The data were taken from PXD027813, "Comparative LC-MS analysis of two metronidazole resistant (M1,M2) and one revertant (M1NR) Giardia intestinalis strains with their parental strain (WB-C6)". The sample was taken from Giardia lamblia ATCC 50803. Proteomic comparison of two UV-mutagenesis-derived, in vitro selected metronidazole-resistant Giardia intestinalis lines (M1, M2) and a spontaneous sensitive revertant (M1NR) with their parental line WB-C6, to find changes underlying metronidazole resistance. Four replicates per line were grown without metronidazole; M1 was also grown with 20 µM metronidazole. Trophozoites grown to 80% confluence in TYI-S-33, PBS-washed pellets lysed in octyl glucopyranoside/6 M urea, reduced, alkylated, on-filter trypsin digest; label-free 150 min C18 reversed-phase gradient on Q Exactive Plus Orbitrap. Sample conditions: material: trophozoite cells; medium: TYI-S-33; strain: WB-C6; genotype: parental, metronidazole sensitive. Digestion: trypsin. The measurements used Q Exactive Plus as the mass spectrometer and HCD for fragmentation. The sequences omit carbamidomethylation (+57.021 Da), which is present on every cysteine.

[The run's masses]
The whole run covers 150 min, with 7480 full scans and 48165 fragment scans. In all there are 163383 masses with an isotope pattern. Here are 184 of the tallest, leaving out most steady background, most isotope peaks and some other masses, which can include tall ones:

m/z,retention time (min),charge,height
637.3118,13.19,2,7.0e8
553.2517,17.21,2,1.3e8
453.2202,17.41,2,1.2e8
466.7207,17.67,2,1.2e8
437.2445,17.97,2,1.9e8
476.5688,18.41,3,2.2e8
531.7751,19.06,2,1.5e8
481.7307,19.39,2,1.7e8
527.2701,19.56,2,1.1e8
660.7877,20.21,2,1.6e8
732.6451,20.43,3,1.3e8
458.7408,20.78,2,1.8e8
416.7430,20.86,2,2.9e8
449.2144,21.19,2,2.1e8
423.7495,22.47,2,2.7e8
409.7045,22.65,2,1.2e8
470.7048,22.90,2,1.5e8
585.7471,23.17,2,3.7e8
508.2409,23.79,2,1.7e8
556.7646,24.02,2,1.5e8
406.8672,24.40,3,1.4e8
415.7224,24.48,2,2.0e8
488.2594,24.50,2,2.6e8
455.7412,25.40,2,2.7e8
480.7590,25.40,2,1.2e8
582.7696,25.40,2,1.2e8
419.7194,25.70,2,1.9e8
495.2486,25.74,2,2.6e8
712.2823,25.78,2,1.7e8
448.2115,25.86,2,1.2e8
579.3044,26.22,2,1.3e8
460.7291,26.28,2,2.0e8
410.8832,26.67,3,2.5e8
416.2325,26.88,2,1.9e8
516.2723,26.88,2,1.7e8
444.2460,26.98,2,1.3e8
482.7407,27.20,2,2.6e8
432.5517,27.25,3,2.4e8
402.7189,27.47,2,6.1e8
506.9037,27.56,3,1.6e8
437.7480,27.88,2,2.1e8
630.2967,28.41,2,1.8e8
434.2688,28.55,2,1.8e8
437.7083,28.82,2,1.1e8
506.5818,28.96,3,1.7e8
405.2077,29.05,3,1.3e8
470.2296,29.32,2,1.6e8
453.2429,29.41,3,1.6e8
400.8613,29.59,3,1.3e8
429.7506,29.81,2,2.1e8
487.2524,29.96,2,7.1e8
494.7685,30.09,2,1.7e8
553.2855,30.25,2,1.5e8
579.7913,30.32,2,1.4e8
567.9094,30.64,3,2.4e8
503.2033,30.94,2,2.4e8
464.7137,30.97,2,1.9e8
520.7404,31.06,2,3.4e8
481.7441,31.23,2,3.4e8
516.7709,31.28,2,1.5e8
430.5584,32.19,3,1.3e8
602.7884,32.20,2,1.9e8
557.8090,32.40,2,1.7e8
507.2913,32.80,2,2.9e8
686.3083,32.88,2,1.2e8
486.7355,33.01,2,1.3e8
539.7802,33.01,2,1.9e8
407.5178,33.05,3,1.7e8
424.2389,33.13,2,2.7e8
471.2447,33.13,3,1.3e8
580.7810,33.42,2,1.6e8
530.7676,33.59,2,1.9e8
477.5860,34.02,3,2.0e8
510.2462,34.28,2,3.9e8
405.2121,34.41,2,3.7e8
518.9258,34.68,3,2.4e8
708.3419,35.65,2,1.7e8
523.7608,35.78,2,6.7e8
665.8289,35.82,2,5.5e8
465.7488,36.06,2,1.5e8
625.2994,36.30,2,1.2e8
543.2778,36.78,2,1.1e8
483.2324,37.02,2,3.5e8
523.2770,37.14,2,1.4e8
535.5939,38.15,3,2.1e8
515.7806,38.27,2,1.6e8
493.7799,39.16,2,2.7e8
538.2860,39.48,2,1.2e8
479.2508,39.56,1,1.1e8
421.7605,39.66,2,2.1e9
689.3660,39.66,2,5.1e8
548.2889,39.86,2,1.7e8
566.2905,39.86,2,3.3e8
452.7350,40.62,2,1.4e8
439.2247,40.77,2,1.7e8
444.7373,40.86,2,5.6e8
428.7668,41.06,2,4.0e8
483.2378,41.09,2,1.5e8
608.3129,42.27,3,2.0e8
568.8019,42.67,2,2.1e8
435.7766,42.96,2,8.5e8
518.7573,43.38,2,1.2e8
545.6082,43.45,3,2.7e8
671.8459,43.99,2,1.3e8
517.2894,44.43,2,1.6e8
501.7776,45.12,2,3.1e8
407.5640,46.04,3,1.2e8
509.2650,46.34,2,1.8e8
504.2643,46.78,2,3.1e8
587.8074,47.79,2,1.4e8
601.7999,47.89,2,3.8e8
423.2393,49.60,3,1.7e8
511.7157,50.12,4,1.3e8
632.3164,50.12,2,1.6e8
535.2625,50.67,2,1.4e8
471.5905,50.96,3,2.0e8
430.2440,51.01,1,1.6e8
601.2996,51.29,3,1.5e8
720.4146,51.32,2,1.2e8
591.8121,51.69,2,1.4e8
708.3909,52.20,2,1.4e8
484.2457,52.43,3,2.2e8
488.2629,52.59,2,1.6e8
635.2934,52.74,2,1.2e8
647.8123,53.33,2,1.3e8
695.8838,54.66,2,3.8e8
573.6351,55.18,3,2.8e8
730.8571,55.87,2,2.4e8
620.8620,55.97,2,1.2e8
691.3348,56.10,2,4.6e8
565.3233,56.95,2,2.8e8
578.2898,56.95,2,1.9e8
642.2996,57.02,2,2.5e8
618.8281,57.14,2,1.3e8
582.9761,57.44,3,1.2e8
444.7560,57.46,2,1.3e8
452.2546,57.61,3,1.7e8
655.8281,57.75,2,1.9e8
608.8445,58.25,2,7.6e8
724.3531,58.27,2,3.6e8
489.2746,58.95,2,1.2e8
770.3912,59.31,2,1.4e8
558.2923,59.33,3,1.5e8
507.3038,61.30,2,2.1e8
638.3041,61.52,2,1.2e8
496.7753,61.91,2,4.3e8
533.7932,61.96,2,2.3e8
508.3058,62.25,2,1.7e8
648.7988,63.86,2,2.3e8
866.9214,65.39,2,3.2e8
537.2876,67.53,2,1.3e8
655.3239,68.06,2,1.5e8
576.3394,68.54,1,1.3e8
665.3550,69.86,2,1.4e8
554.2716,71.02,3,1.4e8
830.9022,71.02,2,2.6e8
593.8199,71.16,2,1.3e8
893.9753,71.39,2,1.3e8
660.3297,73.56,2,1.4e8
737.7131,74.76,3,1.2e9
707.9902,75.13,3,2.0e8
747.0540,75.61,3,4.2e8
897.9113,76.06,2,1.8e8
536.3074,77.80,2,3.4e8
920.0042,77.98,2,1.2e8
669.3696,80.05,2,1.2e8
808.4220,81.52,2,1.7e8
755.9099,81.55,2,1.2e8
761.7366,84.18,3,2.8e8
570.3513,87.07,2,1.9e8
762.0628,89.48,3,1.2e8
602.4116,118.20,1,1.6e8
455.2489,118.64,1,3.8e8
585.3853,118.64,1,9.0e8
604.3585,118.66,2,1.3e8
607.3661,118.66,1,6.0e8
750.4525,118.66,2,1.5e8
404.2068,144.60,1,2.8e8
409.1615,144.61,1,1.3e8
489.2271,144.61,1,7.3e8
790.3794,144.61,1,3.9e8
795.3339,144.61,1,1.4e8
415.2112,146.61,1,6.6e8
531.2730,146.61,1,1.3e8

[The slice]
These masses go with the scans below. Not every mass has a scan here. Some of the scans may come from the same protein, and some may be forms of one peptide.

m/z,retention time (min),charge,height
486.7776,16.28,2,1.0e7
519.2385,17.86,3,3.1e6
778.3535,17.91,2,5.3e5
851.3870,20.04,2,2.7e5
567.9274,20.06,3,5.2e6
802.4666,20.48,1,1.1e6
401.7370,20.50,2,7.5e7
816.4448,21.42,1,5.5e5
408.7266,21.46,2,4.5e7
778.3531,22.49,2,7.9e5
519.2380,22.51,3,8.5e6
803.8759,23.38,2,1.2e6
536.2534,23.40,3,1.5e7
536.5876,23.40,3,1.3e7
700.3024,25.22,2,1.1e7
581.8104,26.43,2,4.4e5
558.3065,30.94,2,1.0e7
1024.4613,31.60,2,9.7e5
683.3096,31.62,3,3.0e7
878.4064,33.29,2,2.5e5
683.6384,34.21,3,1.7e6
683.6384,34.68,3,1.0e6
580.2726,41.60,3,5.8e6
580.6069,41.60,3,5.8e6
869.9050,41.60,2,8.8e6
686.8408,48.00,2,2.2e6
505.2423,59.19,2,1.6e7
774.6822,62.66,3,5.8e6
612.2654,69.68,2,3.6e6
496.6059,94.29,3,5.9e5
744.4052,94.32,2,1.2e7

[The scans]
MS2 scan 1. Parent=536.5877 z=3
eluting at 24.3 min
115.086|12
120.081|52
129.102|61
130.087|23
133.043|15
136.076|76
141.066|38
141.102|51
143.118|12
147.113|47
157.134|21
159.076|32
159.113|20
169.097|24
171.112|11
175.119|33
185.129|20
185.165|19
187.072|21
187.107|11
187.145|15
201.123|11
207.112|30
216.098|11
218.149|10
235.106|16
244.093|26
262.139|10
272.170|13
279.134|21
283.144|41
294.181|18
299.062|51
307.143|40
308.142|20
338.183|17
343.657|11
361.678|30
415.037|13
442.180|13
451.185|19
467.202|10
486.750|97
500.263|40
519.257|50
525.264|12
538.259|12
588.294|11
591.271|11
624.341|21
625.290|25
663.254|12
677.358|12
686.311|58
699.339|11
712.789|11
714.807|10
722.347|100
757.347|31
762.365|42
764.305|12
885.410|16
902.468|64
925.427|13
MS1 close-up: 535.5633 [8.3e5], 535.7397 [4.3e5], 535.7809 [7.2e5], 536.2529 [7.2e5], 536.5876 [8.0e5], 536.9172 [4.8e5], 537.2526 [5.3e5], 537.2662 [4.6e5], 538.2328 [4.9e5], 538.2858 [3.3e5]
Suggested sequence: RPSTEDAQPSAEYR selected as M+1 (99%)
Peak identities:
* 722.347 = y6
* 136.076 = imm(Y)
* 686.311 = b6
* 175.119 = y1
* 757.347 = b7
* 361.678 = y6^2+
* 625.290 = y5
* 451.185 = int. SAEY
* 338.183 = y2
* 885.410 = b8
* 538.259 = y4
* 343.657 = b6^2+

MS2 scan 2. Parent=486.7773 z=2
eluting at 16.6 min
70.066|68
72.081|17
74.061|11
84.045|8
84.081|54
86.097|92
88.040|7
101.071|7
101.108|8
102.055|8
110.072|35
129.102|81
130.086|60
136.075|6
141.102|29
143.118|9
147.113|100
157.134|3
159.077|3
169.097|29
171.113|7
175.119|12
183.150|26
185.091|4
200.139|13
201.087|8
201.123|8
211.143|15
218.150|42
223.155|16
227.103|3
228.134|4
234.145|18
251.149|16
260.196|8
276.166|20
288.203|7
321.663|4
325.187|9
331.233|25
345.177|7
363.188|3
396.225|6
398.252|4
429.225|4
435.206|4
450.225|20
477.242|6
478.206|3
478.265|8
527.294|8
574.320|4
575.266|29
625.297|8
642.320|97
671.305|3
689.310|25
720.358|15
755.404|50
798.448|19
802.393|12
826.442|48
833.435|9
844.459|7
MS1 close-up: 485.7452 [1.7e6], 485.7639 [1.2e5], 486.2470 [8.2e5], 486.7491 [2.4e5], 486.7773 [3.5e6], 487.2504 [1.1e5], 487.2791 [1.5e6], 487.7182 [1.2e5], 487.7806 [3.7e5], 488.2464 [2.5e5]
Suggested sequence: RLQEDLAK (99%)
Peak identities:
* 147.113 = y1
* 642.320 = b5
* 86.097 = imm(L/I)
* 129.102 = y1-18
* 130.086 = y1-17
* 84.081 = imm(K-17)
* 755.404 = b6
* 826.442 = b7
* 218.150 = y2
* 331.233 = y3
* 798.448 = a7
* 200.139 = y2-18
* 527.294 = b4
* 625.297 = b5-17
* 102.055 = imm(E)
* 84.045 = imm(E-18)
* 478.265 = precursor-17^2+
* 201.123 = y2-17
* 101.108 = imm(K)
* 101.071 = imm(Q)
* 88.040 = imm(D)
* 321.663 = b5^2+
* 398.252 = b3

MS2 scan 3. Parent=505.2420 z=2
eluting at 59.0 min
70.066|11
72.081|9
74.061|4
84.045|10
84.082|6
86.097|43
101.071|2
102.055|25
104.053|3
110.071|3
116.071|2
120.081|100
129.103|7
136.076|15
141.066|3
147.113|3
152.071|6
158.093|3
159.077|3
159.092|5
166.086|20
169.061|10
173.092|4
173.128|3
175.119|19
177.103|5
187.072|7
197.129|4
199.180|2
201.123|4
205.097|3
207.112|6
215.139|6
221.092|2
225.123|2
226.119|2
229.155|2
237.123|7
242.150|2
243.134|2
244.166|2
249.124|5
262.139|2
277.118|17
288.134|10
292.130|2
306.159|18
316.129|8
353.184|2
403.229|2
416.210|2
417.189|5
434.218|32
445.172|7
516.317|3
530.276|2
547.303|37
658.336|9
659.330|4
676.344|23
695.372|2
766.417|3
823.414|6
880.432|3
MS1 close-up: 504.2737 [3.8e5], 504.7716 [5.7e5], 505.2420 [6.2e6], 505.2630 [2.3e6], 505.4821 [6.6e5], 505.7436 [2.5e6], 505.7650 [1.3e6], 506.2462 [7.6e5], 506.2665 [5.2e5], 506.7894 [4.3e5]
Suggested sequence: EGFELQMR (99%)
Peak identities:
* 120.081 = imm(F)
* 86.097 = imm(L/I)
* 547.303 = y4
* 434.218 = y3
* 102.055 = a1
* 676.344 = y5
* 175.119 = y1
* 306.159 = y2
* 277.118 = int. FE
* 84.045 = imm(E-18)
* 169.061 = b2-18
* 658.336 = y5-18
* 316.129 = b3-18
* 445.172 = b4-18
* 187.072 = b2
* 823.414 = y6
* 215.139 = int. EL-28
* 417.189 = y3-17
* 177.103 = int. GF-28
* 249.124 = int. FE-28
* 159.077 = a2
* 104.053 = imm(M)
* 880.432 = y7
* 158.093 = y1-17
* 205.097 = int. GF
* 101.071 = imm(Q)
* 225.123 = int. EL-18
* 416.210 = y3-18
* 242.150 = int. LQ
* 530.276 = y4-17
* 243.134 = int. EL

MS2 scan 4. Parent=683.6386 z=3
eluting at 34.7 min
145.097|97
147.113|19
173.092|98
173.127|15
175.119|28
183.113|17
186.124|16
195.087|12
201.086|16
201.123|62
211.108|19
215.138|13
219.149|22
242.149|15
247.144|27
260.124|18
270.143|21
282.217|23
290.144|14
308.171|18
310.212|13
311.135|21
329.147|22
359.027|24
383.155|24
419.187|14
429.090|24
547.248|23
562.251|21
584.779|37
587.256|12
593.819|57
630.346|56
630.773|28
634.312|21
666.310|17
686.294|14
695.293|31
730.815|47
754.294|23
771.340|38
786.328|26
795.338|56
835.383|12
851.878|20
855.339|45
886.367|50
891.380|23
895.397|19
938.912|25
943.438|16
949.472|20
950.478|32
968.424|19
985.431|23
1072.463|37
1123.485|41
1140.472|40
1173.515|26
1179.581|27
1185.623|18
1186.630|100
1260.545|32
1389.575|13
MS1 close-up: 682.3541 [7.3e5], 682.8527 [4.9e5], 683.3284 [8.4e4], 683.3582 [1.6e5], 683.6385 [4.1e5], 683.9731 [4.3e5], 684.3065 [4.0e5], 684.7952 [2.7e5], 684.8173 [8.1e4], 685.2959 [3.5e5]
Suggested sequence: TASSIEAESTSVN[+0.9840]SHQEDR (99%)
Peak identities:
* 173.092 = b2
* 145.097 = a2
* 201.123 = int. SI
* 795.338 = y14^2+
* 886.367 = y7
* 730.815 = y13^2+
* 771.340 = y6
* 1072.463 = y9
* 1260.545 = y11
* 695.293 = y12^2+
* 630.773 = y11^2+
* 175.119 = y1
* 1173.515 = y10
* 786.328 = y14-18^2+
* 938.912 = y17^2+
* 547.248 = y4
* 985.431 = y8
* 329.147 = b4-18
* 851.878 = y15^2+
* 895.397 = y16^2+
* 260.124 = b3
* 183.113 = int. SI-18
* 201.086 = int. EA
* 173.127 = int. SI-28
* 686.294 = y12-18^2+
* 419.187 = y3
* 290.144 = y2
* 1389.575 = y12
* 587.256 = y10^2+

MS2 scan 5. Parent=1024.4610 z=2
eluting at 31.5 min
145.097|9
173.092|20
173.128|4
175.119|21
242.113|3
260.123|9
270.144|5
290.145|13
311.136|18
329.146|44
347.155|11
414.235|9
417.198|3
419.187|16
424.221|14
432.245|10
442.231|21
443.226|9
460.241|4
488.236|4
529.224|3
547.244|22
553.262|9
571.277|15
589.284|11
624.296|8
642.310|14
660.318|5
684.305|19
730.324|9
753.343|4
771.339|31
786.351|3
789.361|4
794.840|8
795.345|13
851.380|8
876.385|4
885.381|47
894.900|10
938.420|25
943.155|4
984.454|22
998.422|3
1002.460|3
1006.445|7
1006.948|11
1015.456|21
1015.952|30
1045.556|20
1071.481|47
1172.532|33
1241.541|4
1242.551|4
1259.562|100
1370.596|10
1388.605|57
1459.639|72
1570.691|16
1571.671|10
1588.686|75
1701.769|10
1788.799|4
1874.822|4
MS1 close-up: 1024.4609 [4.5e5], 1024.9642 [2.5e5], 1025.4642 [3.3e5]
Compared with scan 4, this peptide measures about 0.99 Da lighter. Recurring here: that scan's b2, b3, y1, y2, y3, y4 and y6. Shifted by that mass: that scan's y7 to 885.381, y8 to 984.454, y9 to 1071.481, y10 to 1172.532, y11 to 1259.562.
Suggested sequence: TASSIEAESTSVNSHQEDR (99%)
Peak identities:
* 1259.562 = y11
* 1588.686 = y14
* 1459.639 = y13
* 1388.605 = y12
* 1071.481 = y9
* 885.381 = y7
* 329.146 = b4-18
* 1172.532 = y10
* 771.339 = y6
* 1015.952 = precursor-17^2+
* 938.420 = y17^2+
* 547.244 = y4
* 984.454 = y8
* 1015.456 = precursor-18^2+
* 442.231 = b5-18
* 175.119 = y1
* 173.092 = b2
* 684.305 = y5
* 419.187 = y3
* 1570.691 = y14-18
* 571.277 = b6-18
* 642.310 = b7-18
* 795.345 = y14^2+ M+1
* 290.145 = y2
* 347.155 = b4
* 589.284 = b6
* 1701.769 = y15
* 1571.671 = y14-17
* 1370.596 = y12-18
* 432.245 = a5
* 894.900 = y16^2+
* 730.324 = y13^2+
* 260.123 = b3
* 145.097 = a2
* 851.380 = y15^2+
* 794.840 = y14^2+
* 660.318 = b7
* 1788.799 = y16
* 1242.551 = y11-18 M+1
* 789.361 = b8
* 460.241 = b5
* 876.385 = b9
* 1241.541 = y11-18
* 242.113 = b3-18
* 417.198 = int. SSIE

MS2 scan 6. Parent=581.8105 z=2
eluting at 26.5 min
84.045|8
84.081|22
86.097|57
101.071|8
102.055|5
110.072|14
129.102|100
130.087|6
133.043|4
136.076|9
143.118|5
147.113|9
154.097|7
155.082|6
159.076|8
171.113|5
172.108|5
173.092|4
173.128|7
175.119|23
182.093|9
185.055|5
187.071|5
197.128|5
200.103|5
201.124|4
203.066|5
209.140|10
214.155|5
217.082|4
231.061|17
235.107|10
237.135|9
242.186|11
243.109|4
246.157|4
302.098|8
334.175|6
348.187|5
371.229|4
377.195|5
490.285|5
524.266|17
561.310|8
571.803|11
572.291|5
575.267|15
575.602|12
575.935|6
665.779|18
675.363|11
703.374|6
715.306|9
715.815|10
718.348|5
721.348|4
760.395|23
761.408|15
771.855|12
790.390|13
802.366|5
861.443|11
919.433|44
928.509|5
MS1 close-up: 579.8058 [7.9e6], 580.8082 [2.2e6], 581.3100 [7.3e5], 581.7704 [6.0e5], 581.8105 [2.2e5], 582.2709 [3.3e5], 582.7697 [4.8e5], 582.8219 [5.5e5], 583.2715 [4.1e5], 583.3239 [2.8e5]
Suggested sequence: LKEDNAIMAR selected as M+2 (99%)
Peak identities:
* 86.097 = imm(L/I)
* 919.433 = y8
* 175.119 = y1
* 84.081 = imm(K-17)
* 524.266 = y9^2+
* 790.390 = y7
* 242.186 = b2
* 675.363 = y6
* 571.803 = precursor-18^2+
* 84.045 = imm(E-18)
* 561.310 = y5
* 102.055 = imm(E)
* 377.195 = y3
* 572.291 = precursor-17^2+
* 490.285 = y4
* 246.157 = y2
* 371.229 = b3

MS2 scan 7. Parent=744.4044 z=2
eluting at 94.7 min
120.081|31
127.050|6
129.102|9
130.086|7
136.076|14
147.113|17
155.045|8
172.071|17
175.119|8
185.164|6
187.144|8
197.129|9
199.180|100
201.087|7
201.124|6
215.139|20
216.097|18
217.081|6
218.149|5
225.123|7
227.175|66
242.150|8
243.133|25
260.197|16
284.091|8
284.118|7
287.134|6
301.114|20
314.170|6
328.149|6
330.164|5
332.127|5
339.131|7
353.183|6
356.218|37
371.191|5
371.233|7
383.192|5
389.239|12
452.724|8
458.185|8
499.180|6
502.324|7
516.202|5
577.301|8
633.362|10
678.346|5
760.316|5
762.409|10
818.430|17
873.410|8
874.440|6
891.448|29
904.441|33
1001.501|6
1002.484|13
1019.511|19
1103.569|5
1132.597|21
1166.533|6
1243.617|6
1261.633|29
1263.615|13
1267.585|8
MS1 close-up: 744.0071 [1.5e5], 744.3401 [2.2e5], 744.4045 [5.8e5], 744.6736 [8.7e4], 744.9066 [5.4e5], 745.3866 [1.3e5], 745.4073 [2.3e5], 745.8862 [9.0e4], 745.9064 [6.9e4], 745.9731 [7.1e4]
Suggested sequence: LLELQEEMLELK (99%)
Peak identities:
* 199.180 = a2
* 227.175 = b2
* 356.218 = b3
* 891.448 = y7
* 1261.633 = y10
* 243.133 = int. LE
* 1132.597 = y9
* 215.139 = int. LE-28
* 1019.511 = y8
* 147.113 = y1
* 260.197 = y2
* 1002.484 = y8-17
* 389.239 = y3
* 762.409 = y6
* 633.362 = y5
* 129.102 = y1-18
* 242.150 = int. LQ
* 502.324 = y4
* 225.123 = int. LE-18
* 371.233 = y3-18
* 130.086 = y1-17
* 1001.501 = y8-18
* 353.183 = int. ELQ-18
* 1243.617 = y10-18
* 371.191 = int. ELQ

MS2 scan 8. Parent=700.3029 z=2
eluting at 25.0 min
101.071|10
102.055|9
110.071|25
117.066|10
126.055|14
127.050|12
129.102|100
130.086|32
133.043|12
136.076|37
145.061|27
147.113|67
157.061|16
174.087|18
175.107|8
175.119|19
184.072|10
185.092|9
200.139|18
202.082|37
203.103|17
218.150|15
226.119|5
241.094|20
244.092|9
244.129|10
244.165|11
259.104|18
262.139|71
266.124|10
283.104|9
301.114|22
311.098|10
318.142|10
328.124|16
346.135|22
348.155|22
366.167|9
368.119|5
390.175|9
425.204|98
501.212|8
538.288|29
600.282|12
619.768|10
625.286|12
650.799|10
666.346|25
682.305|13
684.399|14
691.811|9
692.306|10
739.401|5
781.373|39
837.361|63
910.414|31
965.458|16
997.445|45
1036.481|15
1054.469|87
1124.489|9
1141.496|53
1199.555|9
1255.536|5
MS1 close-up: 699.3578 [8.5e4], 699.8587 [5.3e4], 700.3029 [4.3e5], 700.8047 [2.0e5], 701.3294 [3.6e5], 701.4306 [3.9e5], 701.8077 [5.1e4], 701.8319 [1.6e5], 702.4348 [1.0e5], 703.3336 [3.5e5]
Suggested sequence: GSNSGSEDQIYDK (99%)
Peak identities:
* 129.102 = y1-18
* 425.204 = y3
* 1054.469 = y9
* 262.139 = y2
* 147.113 = y1
* 1141.496 = y10
* 997.445 = y8
* 781.373 = y6
* 202.082 = int. SN
* 136.076 = imm(Y)
* 130.086 = y1-17
* 910.414 = y7
* 538.288 = y4
* 145.061 = b2
* 666.346 = y5
* 346.135 = b4
* 241.094 = b3-18
* 174.087 = int. SN-28
* 259.104 = b3
* 328.124 = b4-18
* 127.050 = b2-18
* 619.768 = y11-17^2+
* 117.066 = a2
* 244.129 = y2-18
* 184.072 = int. SN-18
* 318.142 = a4
* 101.071 = imm(Q)
* 244.092 = int. DQ
* 102.055 = imm(E)
* 1255.536 = y11

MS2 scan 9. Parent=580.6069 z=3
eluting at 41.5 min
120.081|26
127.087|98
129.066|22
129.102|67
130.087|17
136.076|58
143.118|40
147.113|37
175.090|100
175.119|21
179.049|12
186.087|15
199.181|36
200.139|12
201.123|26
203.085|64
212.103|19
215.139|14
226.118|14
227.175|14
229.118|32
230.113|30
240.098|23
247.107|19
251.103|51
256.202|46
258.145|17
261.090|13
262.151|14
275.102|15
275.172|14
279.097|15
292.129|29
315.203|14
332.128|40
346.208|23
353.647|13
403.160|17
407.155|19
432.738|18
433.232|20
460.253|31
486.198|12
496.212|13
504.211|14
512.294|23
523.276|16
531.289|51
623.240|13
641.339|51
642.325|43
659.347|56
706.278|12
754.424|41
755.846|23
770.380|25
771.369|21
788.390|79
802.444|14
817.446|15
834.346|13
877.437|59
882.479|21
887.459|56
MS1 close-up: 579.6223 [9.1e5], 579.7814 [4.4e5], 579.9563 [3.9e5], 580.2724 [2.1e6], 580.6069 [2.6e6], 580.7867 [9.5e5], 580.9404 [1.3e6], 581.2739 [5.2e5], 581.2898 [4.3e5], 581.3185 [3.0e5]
Suggested sequence: AMEYQTQVEQANAQK selected as M+1 (99%)
Peak identities:
* 175.090 = a2
* 788.390 = y7
* 129.102 = y1-18
* 203.085 = b2
* 136.076 = imm(Y)
* 887.459 = y8
* 659.347 = y6
* 531.289 = y5
* 642.325 = y6-17
* 332.128 = b3
* 147.113 = y1
* 229.118 = int. VE
* 460.253 = y4
* 230.113 = int. QT
* 292.129 = int. YQ
* 201.123 = int. VE-28
* 770.380 = y7-18
* 346.208 = y3
* 771.369 = y7-17
* 212.103 = int. QT-18
* 258.145 = y2-17
* 130.087 = y1-17
* 186.087 = int. AN
* 275.172 = y2
* 834.346 = b7-18
* 261.090 = int. ME

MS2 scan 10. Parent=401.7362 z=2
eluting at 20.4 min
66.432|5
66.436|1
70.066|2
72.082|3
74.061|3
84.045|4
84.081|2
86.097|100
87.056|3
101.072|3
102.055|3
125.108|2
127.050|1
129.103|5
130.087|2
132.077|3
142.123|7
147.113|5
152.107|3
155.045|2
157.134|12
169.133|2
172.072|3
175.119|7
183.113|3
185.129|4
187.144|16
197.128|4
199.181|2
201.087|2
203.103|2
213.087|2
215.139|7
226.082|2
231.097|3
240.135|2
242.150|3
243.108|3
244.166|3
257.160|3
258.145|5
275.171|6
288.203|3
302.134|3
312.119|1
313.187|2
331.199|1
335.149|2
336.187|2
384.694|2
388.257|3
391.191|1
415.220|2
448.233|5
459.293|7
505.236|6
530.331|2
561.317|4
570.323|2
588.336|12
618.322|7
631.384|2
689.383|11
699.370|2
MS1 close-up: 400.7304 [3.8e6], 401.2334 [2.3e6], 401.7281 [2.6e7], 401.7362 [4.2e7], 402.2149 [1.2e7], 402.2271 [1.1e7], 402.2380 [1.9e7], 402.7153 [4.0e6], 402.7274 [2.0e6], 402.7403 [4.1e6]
Suggested sequence: LTEALQK (99%)
Peak identities:
* 86.097 = imm(L/I)
* 187.144 = a2
* 588.336 = y5
* 157.134 = int. AL-28
* 689.383 = y6
* 459.293 = y4
* 215.139 = b2
* 275.171 = y2
* 258.145 = y2-17
* 147.113 = y1
* 129.103 = y1-18
* 185.129 = int. AL
* 84.045 = imm(E-18)
* 197.128 = b2-18
* 257.160 = y2-18
* 302.134 = int. TEA
* 388.257 = y3
* 74.061 = imm(T)
* 102.055 = imm(E)
* 231.097 = int. TE
* 101.072 = imm(Q)
* 242.150 = int. LQ
* 570.323 = y5-18
* 84.081 = imm(K-17)
* 130.087 = y1-17
* 201.087 = int. EA
* 336.187 = y6-18^2+
* 415.220 = b4
* 213.087 = int. TE-18
* 313.187 = int. ALQ
* 203.103 = int. TE-28

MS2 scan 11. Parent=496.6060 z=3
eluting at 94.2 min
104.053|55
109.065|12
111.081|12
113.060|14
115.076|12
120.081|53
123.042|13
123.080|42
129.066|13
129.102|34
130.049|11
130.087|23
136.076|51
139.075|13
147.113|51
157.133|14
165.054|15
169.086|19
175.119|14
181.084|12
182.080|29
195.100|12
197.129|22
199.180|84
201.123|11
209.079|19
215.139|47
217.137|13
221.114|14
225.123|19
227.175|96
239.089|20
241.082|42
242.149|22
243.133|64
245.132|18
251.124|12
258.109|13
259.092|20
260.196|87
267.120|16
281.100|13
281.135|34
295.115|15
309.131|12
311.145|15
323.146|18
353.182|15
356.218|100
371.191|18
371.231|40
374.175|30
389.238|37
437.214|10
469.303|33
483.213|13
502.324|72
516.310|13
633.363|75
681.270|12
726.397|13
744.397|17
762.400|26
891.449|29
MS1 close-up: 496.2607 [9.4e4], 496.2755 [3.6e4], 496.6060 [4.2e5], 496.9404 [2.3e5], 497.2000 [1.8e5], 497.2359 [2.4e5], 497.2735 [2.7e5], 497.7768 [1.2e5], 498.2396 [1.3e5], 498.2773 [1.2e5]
The same neutral mass as scan 7, in a different charge state and at about the same time. The peaks in common include scan 7's b3, y1, y2, y3, y4, y5, y6 and y7.
Suggested sequence: LLELQEEMLELK (99%)
Peak identities:
* 356.218 = b3
* 227.175 = b2
* 260.196 = y2
* 199.180 = a2
* 633.363 = y5
* 502.324 = y4
* 243.133 = int. LE
* 104.053 = imm(M)
* 147.113 = y1
* 215.139 = int. LE-28
* 241.082 = int. EE-18
* 371.231 = y3-18
* 389.238 = y3
* 129.102 = y1-18
* 469.303 = b4
* 374.175 = int. EML
* 891.449 = y7
* 762.400 = y6
* 130.087 = y1-17
* 242.149 = int. LQ
* 259.092 = int. EE
* 225.123 = int. LE-18
* 245.132 = int. ML
* 371.191 = int. ELQ
* 744.397 = y6-18
* 353.182 = int. ELQ-18
* 217.137 = int. ML-28
* 258.109 = int. QE
* 726.397 = b6

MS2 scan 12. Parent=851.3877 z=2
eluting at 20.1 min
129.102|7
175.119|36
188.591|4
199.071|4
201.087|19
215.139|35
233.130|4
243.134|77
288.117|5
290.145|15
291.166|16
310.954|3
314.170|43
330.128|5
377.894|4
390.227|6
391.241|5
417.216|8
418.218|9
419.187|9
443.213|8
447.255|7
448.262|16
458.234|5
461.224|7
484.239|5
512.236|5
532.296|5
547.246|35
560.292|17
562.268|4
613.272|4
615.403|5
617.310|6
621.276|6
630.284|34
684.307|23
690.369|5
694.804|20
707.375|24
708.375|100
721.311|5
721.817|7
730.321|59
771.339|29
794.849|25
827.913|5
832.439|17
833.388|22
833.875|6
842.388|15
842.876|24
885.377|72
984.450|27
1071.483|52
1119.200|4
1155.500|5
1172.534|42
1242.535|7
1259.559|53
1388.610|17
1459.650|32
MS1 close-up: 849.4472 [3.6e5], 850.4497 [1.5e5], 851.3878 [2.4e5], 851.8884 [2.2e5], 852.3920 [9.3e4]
Relative to scan 5, the neutral mass is about 346.15 Da lighter. Shared peaks include scan 5's y8, y9, y10, y11, y12, y13, y13^2+ and y14^2+. Moved by the same mass: scan 5's b6 to 243.134 (b2 here), b7 to 314.170 (b3 here), b8 to 443.213 (b4 here).
Suggested sequence: IEAESTSVNSHQEDR (99%)
Peak identities:
* 243.134 = b2
* 885.377 = y7
* 730.321 = y13^2+
* 1259.559 = y11
* 1071.483 = y9
* 314.170 = b3
* 1172.534 = y10
* 175.119 = y1
* 547.246 = y4
* 215.139 = a2
* 630.284 = y11^2+
* 1459.650 = y13
* 771.339 = y6
* 984.450 = y8
* 794.849 = y14^2+
* 842.876 = precursor-17^2+
* 684.307 = y5
* 694.804 = y12^2+
* 201.087 = int. EA
* 1388.610 = y12
* 842.388 = precursor-18^2+
* 290.145 = y2
* 419.187 = y3
* 443.213 = b4
* 721.817 = y13-17^2+
* 1242.535 = y11-17
* 621.276 = y11-18^2+
* 721.311 = y13-18^2+
* 288.117 = int. AES
* 330.128 = int. EAE
* 1155.500 = y10-17
* 512.236 = b5-18

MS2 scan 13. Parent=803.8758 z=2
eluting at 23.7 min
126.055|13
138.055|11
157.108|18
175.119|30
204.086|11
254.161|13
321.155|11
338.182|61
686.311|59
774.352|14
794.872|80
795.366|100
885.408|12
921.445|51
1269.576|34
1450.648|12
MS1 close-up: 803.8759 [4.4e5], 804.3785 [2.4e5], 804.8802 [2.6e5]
Suggested sequence: RPSTEDAQPSAEYR (90%)
Peak identities:
* 795.366 = precursor-17^2+
* 794.872 = precursor-18^2+
* 338.182 = y2
* 686.311 = b6
* 921.445 = y8
* 1269.576 = b12
* 175.119 = y1
* 157.108 = y1-18
* 254.161 = b2
* 1450.648 = y13
* 885.408 = b8
* 321.155 = y2-17

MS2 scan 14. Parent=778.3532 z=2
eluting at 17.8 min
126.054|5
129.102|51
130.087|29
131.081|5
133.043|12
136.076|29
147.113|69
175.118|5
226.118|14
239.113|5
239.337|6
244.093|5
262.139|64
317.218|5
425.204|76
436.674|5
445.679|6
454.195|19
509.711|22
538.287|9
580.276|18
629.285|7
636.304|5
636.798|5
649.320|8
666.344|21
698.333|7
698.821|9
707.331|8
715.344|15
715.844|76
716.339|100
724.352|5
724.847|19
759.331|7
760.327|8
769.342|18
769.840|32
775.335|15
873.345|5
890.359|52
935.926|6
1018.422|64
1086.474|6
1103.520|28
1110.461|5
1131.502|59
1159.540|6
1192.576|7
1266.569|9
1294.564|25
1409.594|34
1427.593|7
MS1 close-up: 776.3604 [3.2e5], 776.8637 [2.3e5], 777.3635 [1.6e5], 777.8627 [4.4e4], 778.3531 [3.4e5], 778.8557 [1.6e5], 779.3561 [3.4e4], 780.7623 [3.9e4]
Relative to scan 8, this peptide measures about 156.10 Da heavier. Recurring here: that scan's y1, y2, y3, y4 and y5.
Suggested sequence: RGSNSGSEDQIYDK (90%)
Peak identities:
* 425.204 = y3
* 147.113 = y1
* 1018.422 = b10
* 262.139 = y2
* 1131.502 = b11
* 890.359 = b9
* 129.102 = y1-18
* 1409.594 = b13
* 769.840 = precursor-17^2+
* 130.087 = y1-17
* 136.076 = imm(Y)
* 1294.564 = b12
* 509.711 = b10^2+
* 666.344 = y5
* 769.342 = precursor-18^2+
* 775.335 = b8
* 538.287 = y4
* 1266.569 = a12
* 649.320 = y5-17
* 445.679 = b9^2+
* 436.674 = b9-18^2+
* 244.093 = int. DQ

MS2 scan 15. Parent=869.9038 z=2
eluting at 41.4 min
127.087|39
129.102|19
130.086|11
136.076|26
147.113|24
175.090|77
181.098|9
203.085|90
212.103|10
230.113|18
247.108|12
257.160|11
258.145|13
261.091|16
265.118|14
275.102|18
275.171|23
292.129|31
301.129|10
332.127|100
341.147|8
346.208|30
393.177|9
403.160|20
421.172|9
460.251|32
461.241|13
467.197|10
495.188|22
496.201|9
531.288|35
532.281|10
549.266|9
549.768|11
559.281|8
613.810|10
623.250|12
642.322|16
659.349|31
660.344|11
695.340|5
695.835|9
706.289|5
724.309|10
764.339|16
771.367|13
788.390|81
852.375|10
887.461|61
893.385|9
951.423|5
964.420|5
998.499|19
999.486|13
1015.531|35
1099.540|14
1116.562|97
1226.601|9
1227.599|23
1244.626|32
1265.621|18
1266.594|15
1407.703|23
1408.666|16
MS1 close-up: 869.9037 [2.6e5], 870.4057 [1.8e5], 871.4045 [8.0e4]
Suggested sequence: AMEYQTQVEQANAQK (99%)
Peak identities:
* 332.127 = b3
* 1116.562 = y10
* 203.085 = b2
* 788.390 = y7
* 175.090 = a2
* 887.461 = y8
* 531.288 = y5
* 1244.626 = y11
* 460.251 = y4
* 292.129 = int. YQ
* 659.349 = y6
* 346.208 = y3
* 136.076 = imm(Y)
* 147.113 = y1
* 275.171 = y2
* 1227.599 = y11-17
* 495.188 = b4
* 403.160 = int. EYQ-18
* 998.499 = y9-17
* 129.102 = y1-18
* 230.113 = int. QT
* 642.322 = y6-17
* 261.091 = int. ME
* 1099.540 = y10-17
* 771.367 = y7-17
* 258.145 = y2-17
* 623.250 = b5
* 130.086 = y1-17
* 257.160 = y2-18
* 212.103 = int. QT-18
* 467.197 = a4
* 613.810 = y11-18^2+
* 421.172 = int. EYQ
* 1226.601 = y11-18
* 393.177 = int. YQT
* 695.835 = y12-17^2+
* 695.340 = y12-18^2+
* 706.289 = b6-18
* 951.423 = b8

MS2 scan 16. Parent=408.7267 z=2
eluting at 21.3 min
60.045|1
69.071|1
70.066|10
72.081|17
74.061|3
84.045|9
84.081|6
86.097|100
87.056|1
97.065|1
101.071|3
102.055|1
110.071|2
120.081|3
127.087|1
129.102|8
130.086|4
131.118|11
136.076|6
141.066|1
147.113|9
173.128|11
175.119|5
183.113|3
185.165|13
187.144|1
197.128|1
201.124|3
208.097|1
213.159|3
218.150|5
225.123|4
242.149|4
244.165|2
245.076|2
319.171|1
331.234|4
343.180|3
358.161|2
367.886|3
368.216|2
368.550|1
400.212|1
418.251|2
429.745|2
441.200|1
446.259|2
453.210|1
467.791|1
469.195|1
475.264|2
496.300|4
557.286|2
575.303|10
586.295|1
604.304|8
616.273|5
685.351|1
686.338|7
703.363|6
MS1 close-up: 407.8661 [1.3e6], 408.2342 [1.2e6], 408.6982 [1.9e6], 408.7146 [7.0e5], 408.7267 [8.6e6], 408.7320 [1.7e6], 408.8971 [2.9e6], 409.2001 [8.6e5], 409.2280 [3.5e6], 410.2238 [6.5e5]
Compared with scan 2, this peptide measures about 156.10 Da lighter. Recurring here: scan 2's y1, y2 and y3. Moved by the same mass: that scan's b3 to 242.149 (b2 here).
Suggested sequence: LQEDLAK (98%)
Peak identities:
* 86.097 = imm(L/I)
* 575.303 = y5
* 147.113 = y1
* 84.045 = imm(E-18)
* 129.102 = y1-18
* 686.338 = y6-17
* 84.081 = imm(K-17)
* 703.363 = y6
* 218.150 = y2
* 242.149 = b2
* 331.234 = y3
* 130.086 = y1-17
* 225.123 = b2-17
* 101.071 = imm(Q)
* 343.180 = y6-18^2+
* 201.124 = y2-17
* 446.259 = y4
* 245.076 = int. ED
* 358.161 = int. EDL
* 102.055 = imm(E)
* 469.195 = b4-17
* 685.351 = y6-18
* 400.212 = precursor-17^2+

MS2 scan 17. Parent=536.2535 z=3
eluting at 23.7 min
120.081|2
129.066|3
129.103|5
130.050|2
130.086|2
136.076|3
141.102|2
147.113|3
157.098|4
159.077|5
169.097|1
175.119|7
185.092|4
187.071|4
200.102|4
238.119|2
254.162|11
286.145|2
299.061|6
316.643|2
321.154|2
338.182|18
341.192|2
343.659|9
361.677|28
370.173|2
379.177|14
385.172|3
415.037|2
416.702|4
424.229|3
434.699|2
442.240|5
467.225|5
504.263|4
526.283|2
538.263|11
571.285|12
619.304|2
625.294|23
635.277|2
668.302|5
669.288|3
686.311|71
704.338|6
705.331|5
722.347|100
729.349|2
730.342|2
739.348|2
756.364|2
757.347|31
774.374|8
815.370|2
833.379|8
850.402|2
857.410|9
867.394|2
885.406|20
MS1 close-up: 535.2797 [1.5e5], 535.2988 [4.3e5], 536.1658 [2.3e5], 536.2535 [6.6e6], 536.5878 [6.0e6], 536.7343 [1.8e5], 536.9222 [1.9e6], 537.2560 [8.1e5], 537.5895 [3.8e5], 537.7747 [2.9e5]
The same neutral mass as scan 13, in a different charge state and at about the same time. Shared peaks include that scan's b2, b6, b8, y1 and y2.
Suggested sequence: RPSTEDAQPSAEYR (99%)
Peak identities:
* 722.347 = y6
* 686.311 = b6
* 757.347 = b7
* 361.677 = y6^2+
* 625.294 = y5
* 885.406 = b8
* 338.182 = y2
* 379.177 = b7^2+
* 571.285 = b5
* 254.162 = b2
* 538.263 = y4
* 343.659 = b6^2+
* 857.410 = a8
* 833.379 = y7-17
* 175.119 = y1
* 704.338 = y6-18
* 159.077 = int. SA
* 467.225 = y3
* 668.302 = b6-18
* 442.240 = b4
* 416.702 = y7-18^2+
* 185.092 = int. PS
* 187.071 = int. DA
* 200.102 = int. AQ
* 157.098 = int. PS-28
* 136.076 = imm(Y)
* 669.288 = b6-17
* 424.229 = b4-18
* 385.172 = int. PSAE
* 867.394 = b8-18
* 321.154 = y2-17
* 341.192 = b3
* 729.349 = a7
* 850.402 = y7
* 370.173 = b7-18^2+
* 286.145 = b5^2+

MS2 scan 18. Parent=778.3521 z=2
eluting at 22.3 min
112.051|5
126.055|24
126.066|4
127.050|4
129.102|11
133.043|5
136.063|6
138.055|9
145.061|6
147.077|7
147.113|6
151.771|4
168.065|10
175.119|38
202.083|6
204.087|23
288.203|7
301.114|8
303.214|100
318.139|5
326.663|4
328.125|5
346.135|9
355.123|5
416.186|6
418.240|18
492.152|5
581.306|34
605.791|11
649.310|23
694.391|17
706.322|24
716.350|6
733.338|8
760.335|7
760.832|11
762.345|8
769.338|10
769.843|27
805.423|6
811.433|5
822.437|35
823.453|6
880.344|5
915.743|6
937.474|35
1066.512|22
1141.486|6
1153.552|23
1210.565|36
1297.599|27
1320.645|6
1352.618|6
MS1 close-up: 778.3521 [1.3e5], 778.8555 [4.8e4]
Relative to scan 8, this peptide measures about 156.10 Da heavier. Recurring here: that scan's b2 and b4. Moved by the same mass: scan 8's y1 to 303.214 (y2 here), y2 to 418.240 (y3 here), y3 to 581.306 (y4 here), y4 to 694.391 (y5 here), y5 to 822.437 (y6 here).
Suggested sequence: GSNSGSEDQIYDKR (99%)
Peak identities:
* 303.214 = y2
* 175.119 = y1
* 1210.565 = y10
* 937.474 = y7
* 822.437 = y6
* 581.306 = y4
* 1297.599 = y11
* 769.843 = precursor-17^2+
* 706.322 = y12^2+
* 1153.552 = y9
* 649.310 = y11^2+
* 1066.512 = y8
* 418.240 = y3
* 694.391 = y5
* 605.791 = y10^2+
* 769.338 = precursor-18^2+
* 346.135 = b4
* 145.061 = b2
* 202.083 = int. SN
* 805.423 = y6-17
* 328.125 = b4-18
* 318.139 = a4
* 127.050 = b2-18

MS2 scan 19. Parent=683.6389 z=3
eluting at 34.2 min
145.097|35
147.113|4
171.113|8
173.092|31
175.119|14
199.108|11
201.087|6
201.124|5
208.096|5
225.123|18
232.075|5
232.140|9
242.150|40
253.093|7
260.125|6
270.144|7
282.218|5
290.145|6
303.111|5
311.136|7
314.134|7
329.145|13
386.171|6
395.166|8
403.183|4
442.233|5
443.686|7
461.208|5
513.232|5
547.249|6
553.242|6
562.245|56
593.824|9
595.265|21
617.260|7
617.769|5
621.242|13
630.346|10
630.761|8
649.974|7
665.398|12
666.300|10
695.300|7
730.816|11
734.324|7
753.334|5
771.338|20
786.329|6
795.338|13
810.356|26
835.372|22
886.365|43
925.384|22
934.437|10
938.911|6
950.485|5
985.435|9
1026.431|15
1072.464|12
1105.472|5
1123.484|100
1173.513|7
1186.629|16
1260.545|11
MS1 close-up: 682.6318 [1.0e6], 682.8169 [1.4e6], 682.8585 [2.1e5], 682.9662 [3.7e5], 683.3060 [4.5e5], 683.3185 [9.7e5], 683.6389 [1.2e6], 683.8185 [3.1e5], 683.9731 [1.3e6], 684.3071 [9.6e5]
Same precursor as scan 4. Recurring here: scan 4's y8, y9, y10, y11, y12^2+, y13^2+, y14^2+ and y17^2+.
Suggested sequence: TASSIEAESTSVN[+0.9840]SHQEDR (99%)
Peak identities:
* 886.365 = y7
* 145.097 = a2
* 173.092 = b2
* 771.338 = y6
* 175.119 = y1
* 329.145 = b4-18
* 795.338 = y14^2+
* 1072.464 = y9
* 1260.545 = y11
* 730.816 = y13^2+
* 666.300 = y5-18
* 985.435 = y8
* 395.166 = int. HQE
* 1173.513 = y10
* 695.300 = y12^2+
* 443.686 = y7^2+
* 938.911 = y17^2+
* 386.171 = y6^2+
* 786.329 = y14-18^2+
* 260.125 = b3
* 290.145 = y2
* 547.249 = y4
* 753.334 = y6-18
* 442.233 = b5-18
* 403.183 = int. TSVN[+0.9840]

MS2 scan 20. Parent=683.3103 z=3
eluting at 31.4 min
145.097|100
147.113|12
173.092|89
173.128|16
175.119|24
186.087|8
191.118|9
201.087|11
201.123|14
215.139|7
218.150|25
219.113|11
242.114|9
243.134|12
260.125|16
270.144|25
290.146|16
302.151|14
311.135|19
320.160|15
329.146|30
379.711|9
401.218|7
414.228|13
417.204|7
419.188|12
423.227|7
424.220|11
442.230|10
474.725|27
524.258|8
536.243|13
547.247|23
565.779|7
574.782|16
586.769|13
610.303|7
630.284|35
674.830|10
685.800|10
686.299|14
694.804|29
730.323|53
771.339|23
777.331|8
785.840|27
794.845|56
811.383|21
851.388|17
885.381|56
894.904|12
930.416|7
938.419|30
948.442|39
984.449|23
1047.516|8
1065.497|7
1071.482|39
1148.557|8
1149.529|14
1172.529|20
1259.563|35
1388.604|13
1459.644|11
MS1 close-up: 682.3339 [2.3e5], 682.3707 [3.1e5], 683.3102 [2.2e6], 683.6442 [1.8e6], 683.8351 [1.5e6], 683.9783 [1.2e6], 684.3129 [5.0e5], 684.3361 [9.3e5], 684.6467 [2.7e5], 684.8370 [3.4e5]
Same neutral mass as scan 5, at another charge and at about the same time. Recurring here: that scan's y11, y12, y13, y13^2+, y14^2+, y15^2+, y16^2+ and y17^2+.
Suggested sequence: TASSIEAESTSVNSHQEDR (99%)
Peak identities:
* 145.097 = a2
* 173.092 = b2
* 794.845 = y14^2+
* 885.381 = y7
* 730.323 = y13^2+
* 1071.482 = y9
* 630.284 = y11^2+
* 1259.563 = y11
* 329.146 = b4-18
* 938.419 = y17^2+
* 694.804 = y12^2+
* 785.840 = y14-18^2+
* 175.119 = y1
* 771.339 = y6
* 547.247 = y4
* 984.449 = y8
* 1172.529 = y10
* 851.388 = y15^2+
* 290.146 = y2
* 260.125 = b3
* 173.128 = int. SI-28
* 686.299 = y12-18^2+ M+1
* 201.123 = int. SI
* 536.243 = y9^2+
* 1388.604 = y12
* 586.769 = y10^2+
* 243.134 = int. IE
* 894.904 = y16^2+
* 419.188 = y3
* 201.087 = int. EA
* 1459.644 = y13
* 685.800 = y12-18^2+
* 442.230 = b5-18
* 242.114 = b3-18
* 215.139 = int. IE-28

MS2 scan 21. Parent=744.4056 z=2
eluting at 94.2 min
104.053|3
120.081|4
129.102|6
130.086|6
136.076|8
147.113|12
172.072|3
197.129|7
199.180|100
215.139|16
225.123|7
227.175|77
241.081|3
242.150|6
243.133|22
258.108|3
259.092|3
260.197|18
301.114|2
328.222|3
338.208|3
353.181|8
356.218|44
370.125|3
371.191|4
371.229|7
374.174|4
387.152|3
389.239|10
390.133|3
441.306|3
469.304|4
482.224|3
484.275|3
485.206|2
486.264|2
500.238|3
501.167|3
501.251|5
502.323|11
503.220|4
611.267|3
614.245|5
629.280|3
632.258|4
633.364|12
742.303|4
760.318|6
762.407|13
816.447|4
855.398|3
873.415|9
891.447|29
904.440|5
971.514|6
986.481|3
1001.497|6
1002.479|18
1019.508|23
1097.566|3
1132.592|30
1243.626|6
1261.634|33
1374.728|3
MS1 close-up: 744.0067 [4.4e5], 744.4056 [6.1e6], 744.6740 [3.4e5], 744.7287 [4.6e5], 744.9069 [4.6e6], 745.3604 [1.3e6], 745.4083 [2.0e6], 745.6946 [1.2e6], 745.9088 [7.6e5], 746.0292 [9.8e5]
The same neutral mass as scan 11, at another charge and at about the same time. Shared peaks include that scan's b4, y1, y2, y3, y4, y5, y6 and y7.
Suggested sequence: LLELQEEMLELK (99%)
Peak identities:
* 199.180 = a2
* 227.175 = b2
* 356.218 = b3
* 1261.634 = y10
* 1132.592 = y9
* 891.447 = y7
* 1019.508 = y8
* 243.133 = int. LE
* 1002.479 = y8-17
* 260.197 = y2
* 215.139 = int. LE-28
* 762.407 = y6
* 633.364 = y5
* 147.113 = y1
* 502.323 = y4
* 389.239 = y3
* 353.181 = int. ELQ-18
* 371.229 = y3-18
* 225.123 = int. LE-18
* 242.150 = int. LQ
* 129.102 = y1-18
* 1001.497 = y8-18
* 1243.626 = y10-18
* 130.086 = y1-17
* 501.251 = y8-18^2+
* 469.304 = b4
* 371.191 = int. ELQ
* 503.220 = int. EEML
* 374.174 = int. EML
* 258.108 = int. QE
* 390.133 = int. EEM
* 484.275 = int. LELQ
* 1374.728 = y11
* 104.053 = imm(M)
* 387.152 = int. QEE
* 338.208 = b3-18
* 986.481 = b8
* 259.092 = int. EE
* 241.081 = int. EE-18
* 441.306 = a4
* 328.222 = a3
* 500.238 = int. ELQE

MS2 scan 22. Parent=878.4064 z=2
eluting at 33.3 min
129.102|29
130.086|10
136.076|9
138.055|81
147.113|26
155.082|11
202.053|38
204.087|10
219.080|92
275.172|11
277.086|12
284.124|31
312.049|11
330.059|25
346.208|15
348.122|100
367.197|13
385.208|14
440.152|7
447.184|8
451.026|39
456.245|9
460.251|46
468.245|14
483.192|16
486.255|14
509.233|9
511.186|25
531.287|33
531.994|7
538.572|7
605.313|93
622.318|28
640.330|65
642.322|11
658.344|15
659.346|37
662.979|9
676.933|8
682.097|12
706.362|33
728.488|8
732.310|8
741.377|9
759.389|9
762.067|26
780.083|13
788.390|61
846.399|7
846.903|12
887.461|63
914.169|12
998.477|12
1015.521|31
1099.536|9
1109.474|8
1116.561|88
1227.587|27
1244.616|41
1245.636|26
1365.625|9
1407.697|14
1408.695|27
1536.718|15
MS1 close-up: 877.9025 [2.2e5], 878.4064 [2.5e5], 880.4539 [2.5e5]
Suggested sequence: AM[+15.9949]EYQTQVEQANAQK selected as M+1 (99%)
Peak identities:
* 348.122 = b3
* 219.080 = b2
* 1116.561 = y10
* 887.461 = y8
* 788.390 = y7
* 460.251 = y4
* 1244.616 = y11
* 659.346 = y6
* 531.287 = y5
* 284.124 = b3-64
* 1015.521 = y9
* 129.102 = y1-18
* 1408.695 = y12 M+1
* 1227.587 = y11-17
* 147.113 = y1
* 511.186 = b4
* 483.192 = a4
* 346.208 = y3
* 1536.718 = y13
* 1407.697 = y12
* 277.086 = int. M[+15.9949]E
* 998.477 = y9-17
* 155.082 = b2-64
* 275.172 = y2
* 642.322 = y6-17
* 130.086 = y1-17
* 1099.536 = y10-17
* 136.076 = imm(Y)
* 447.184 = b4-64

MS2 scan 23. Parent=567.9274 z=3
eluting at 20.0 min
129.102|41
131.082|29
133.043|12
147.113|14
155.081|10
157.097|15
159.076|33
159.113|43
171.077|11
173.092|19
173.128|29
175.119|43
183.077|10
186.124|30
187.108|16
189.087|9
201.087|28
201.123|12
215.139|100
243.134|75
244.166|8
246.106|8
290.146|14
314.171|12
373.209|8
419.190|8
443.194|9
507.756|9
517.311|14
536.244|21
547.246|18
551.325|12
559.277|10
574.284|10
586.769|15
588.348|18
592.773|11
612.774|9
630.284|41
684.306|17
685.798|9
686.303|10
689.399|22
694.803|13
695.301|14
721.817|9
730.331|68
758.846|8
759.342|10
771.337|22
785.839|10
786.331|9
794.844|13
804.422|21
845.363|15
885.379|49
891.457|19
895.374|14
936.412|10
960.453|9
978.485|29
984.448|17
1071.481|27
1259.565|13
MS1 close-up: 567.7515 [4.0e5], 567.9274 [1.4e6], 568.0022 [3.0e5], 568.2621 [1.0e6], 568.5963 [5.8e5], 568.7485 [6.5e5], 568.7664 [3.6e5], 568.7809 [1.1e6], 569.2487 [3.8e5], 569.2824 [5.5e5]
The same neutral mass as scan 12, at another charge and at about the same time. Recurring here: scan 12's y6, y7, y8, y9, y11, y11^2+, y12^2+ and y14^2+.
Suggested sequence: IEAESTSVNSHQEDR (99%)
Peak identities:
* 215.139 = a2
* 243.134 = b2
* 885.379 = y7
* 175.119 = y1
* 159.113 = int. SV-28
* 630.284 = y11^2+
* 201.087 = int. EA
* 1071.481 = y9
* 771.337 = y6
* 536.244 = y9^2+
* 173.092 = int. EA-28
* 547.246 = y4
* 684.306 = y5
* 984.448 = y8
* 187.108 = int. SV
* 586.769 = y10^2+
* 290.146 = y2
* 695.301 = y12^2+ M+1
* 1259.565 = y11
* 694.803 = y12^2+
* 794.844 = y14^2+
* 314.171 = b3
* 171.077 = int. ST-18
* 785.839 = y14-18^2+
* 686.303 = y12-18^2+ M+1
* 183.077 = int. EA-18
* 786.331 = y14-17^2+
* 721.817 = y13-17^2+
* 685.798 = y12-18^2+
* 443.194 = y7^2+
* 189.087 = int. ST
* 419.190 = y3

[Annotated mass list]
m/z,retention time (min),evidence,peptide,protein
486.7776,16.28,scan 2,RLQEDLAK,Ankyrin repeat protein 1 (A8BPT2)
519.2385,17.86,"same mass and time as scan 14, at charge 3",RGSNSGSEDQIYDK,Ankyrin repeat protein 1 (A8BPT2)
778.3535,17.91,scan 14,RGSNSGSEDQIYDK,Ankyrin repeat protein 1 (A8BPT2)
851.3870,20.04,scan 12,IEAESTSVNSHQEDR,Ankyrin repeat protein 1 (A8BPT2)
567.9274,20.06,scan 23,IEAESTSVNSHQEDR,Ankyrin repeat protein 1 (A8BPT2)
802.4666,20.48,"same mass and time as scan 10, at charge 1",LTEALQK,Ankyrin repeat protein 1 (A8BPT2)
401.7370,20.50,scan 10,LTEALQK,Ankyrin repeat protein 1 (A8BPT2)
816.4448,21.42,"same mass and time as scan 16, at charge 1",LQEDLAK,Ankyrin repeat protein 1 (A8BPT2)
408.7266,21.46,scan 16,LQEDLAK,Ankyrin repeat protein 1 (A8BPT2)
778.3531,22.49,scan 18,GSNSGSEDQIYDKR,Ankyrin repeat protein 1 (A8BPT2)
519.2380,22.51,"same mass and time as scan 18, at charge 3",GSNSGSEDQIYDKR,Ankyrin repeat protein 1 (A8BPT2)
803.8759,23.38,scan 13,RPSTEDAQPSAEYR,Ankyrin repeat protein 1 (A8BPT2)
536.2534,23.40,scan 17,RPSTEDAQPSAEYR,Ankyrin repeat protein 1 (A8BPT2)
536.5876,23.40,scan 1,RPSTEDAQPSAEYR selected as M+1,Ankyrin repeat protein 1 (A8BPT2)
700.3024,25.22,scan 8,GSNSGSEDQIYDK,Ankyrin repeat protein 1 (A8BPT2)
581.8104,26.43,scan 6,LKEDNAIMAR selected as M+2,Ankyrin repeat protein 1 (A8BPT2)
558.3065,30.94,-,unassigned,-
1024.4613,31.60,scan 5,TASSIEAESTSVNSHQEDR,Ankyrin repeat protein 1 (A8BPT2)
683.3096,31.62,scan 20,TASSIEAESTSVNSHQEDR,Ankyrin repeat protein 1 (A8BPT2)
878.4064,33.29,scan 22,AM[+15.9949]EYQTQVEQANAQK selected as M+1,Ankyrin repeat protein 1 (A8BPT2)
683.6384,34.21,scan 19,TASSIEAESTSVN[+0.9840]SHQEDR,Ankyrin repeat protein 1 (A8BPT2)
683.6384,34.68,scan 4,TASSIEAESTSVN[+0.9840]SHQEDR,Ankyrin repeat protein 1 (A8BPT2)
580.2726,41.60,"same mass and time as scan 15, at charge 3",AMEYQTQVEQANAQK,Ankyrin repeat protein 1 (A8BPT2)
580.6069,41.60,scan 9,AMEYQTQVEQANAQK selected as M+1,Ankyrin repeat protein 1 (A8BPT2)
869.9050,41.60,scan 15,AMEYQTQVEQANAQK,Ankyrin repeat protein 1 (A8BPT2)
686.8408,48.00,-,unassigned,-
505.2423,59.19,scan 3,EGFELQMR,Ankyrin repeat protein 1 (A8BPT2)
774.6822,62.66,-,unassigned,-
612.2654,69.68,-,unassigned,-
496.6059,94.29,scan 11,LLELQEEMLELK,Ankyrin repeat protein 1 (A8BPT2)
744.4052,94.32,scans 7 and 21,LLELQEEMLELK,Ankyrin repeat protein 1 (A8BPT2)

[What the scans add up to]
- Scans 1, 2, 3, 4, 5, 6, 7, 8, 9, 10, 11, 12, 13, 14, 15, 16, 17, 18, 19, 20, 21, 22 and 23: 13 peptides of Ankyrin repeat protein 1 (GL50803_0017551, A8BPT2). These scans cover residues 468-484, 494-541, 562-569, 595-609 and 623-642 of its 1074 residues.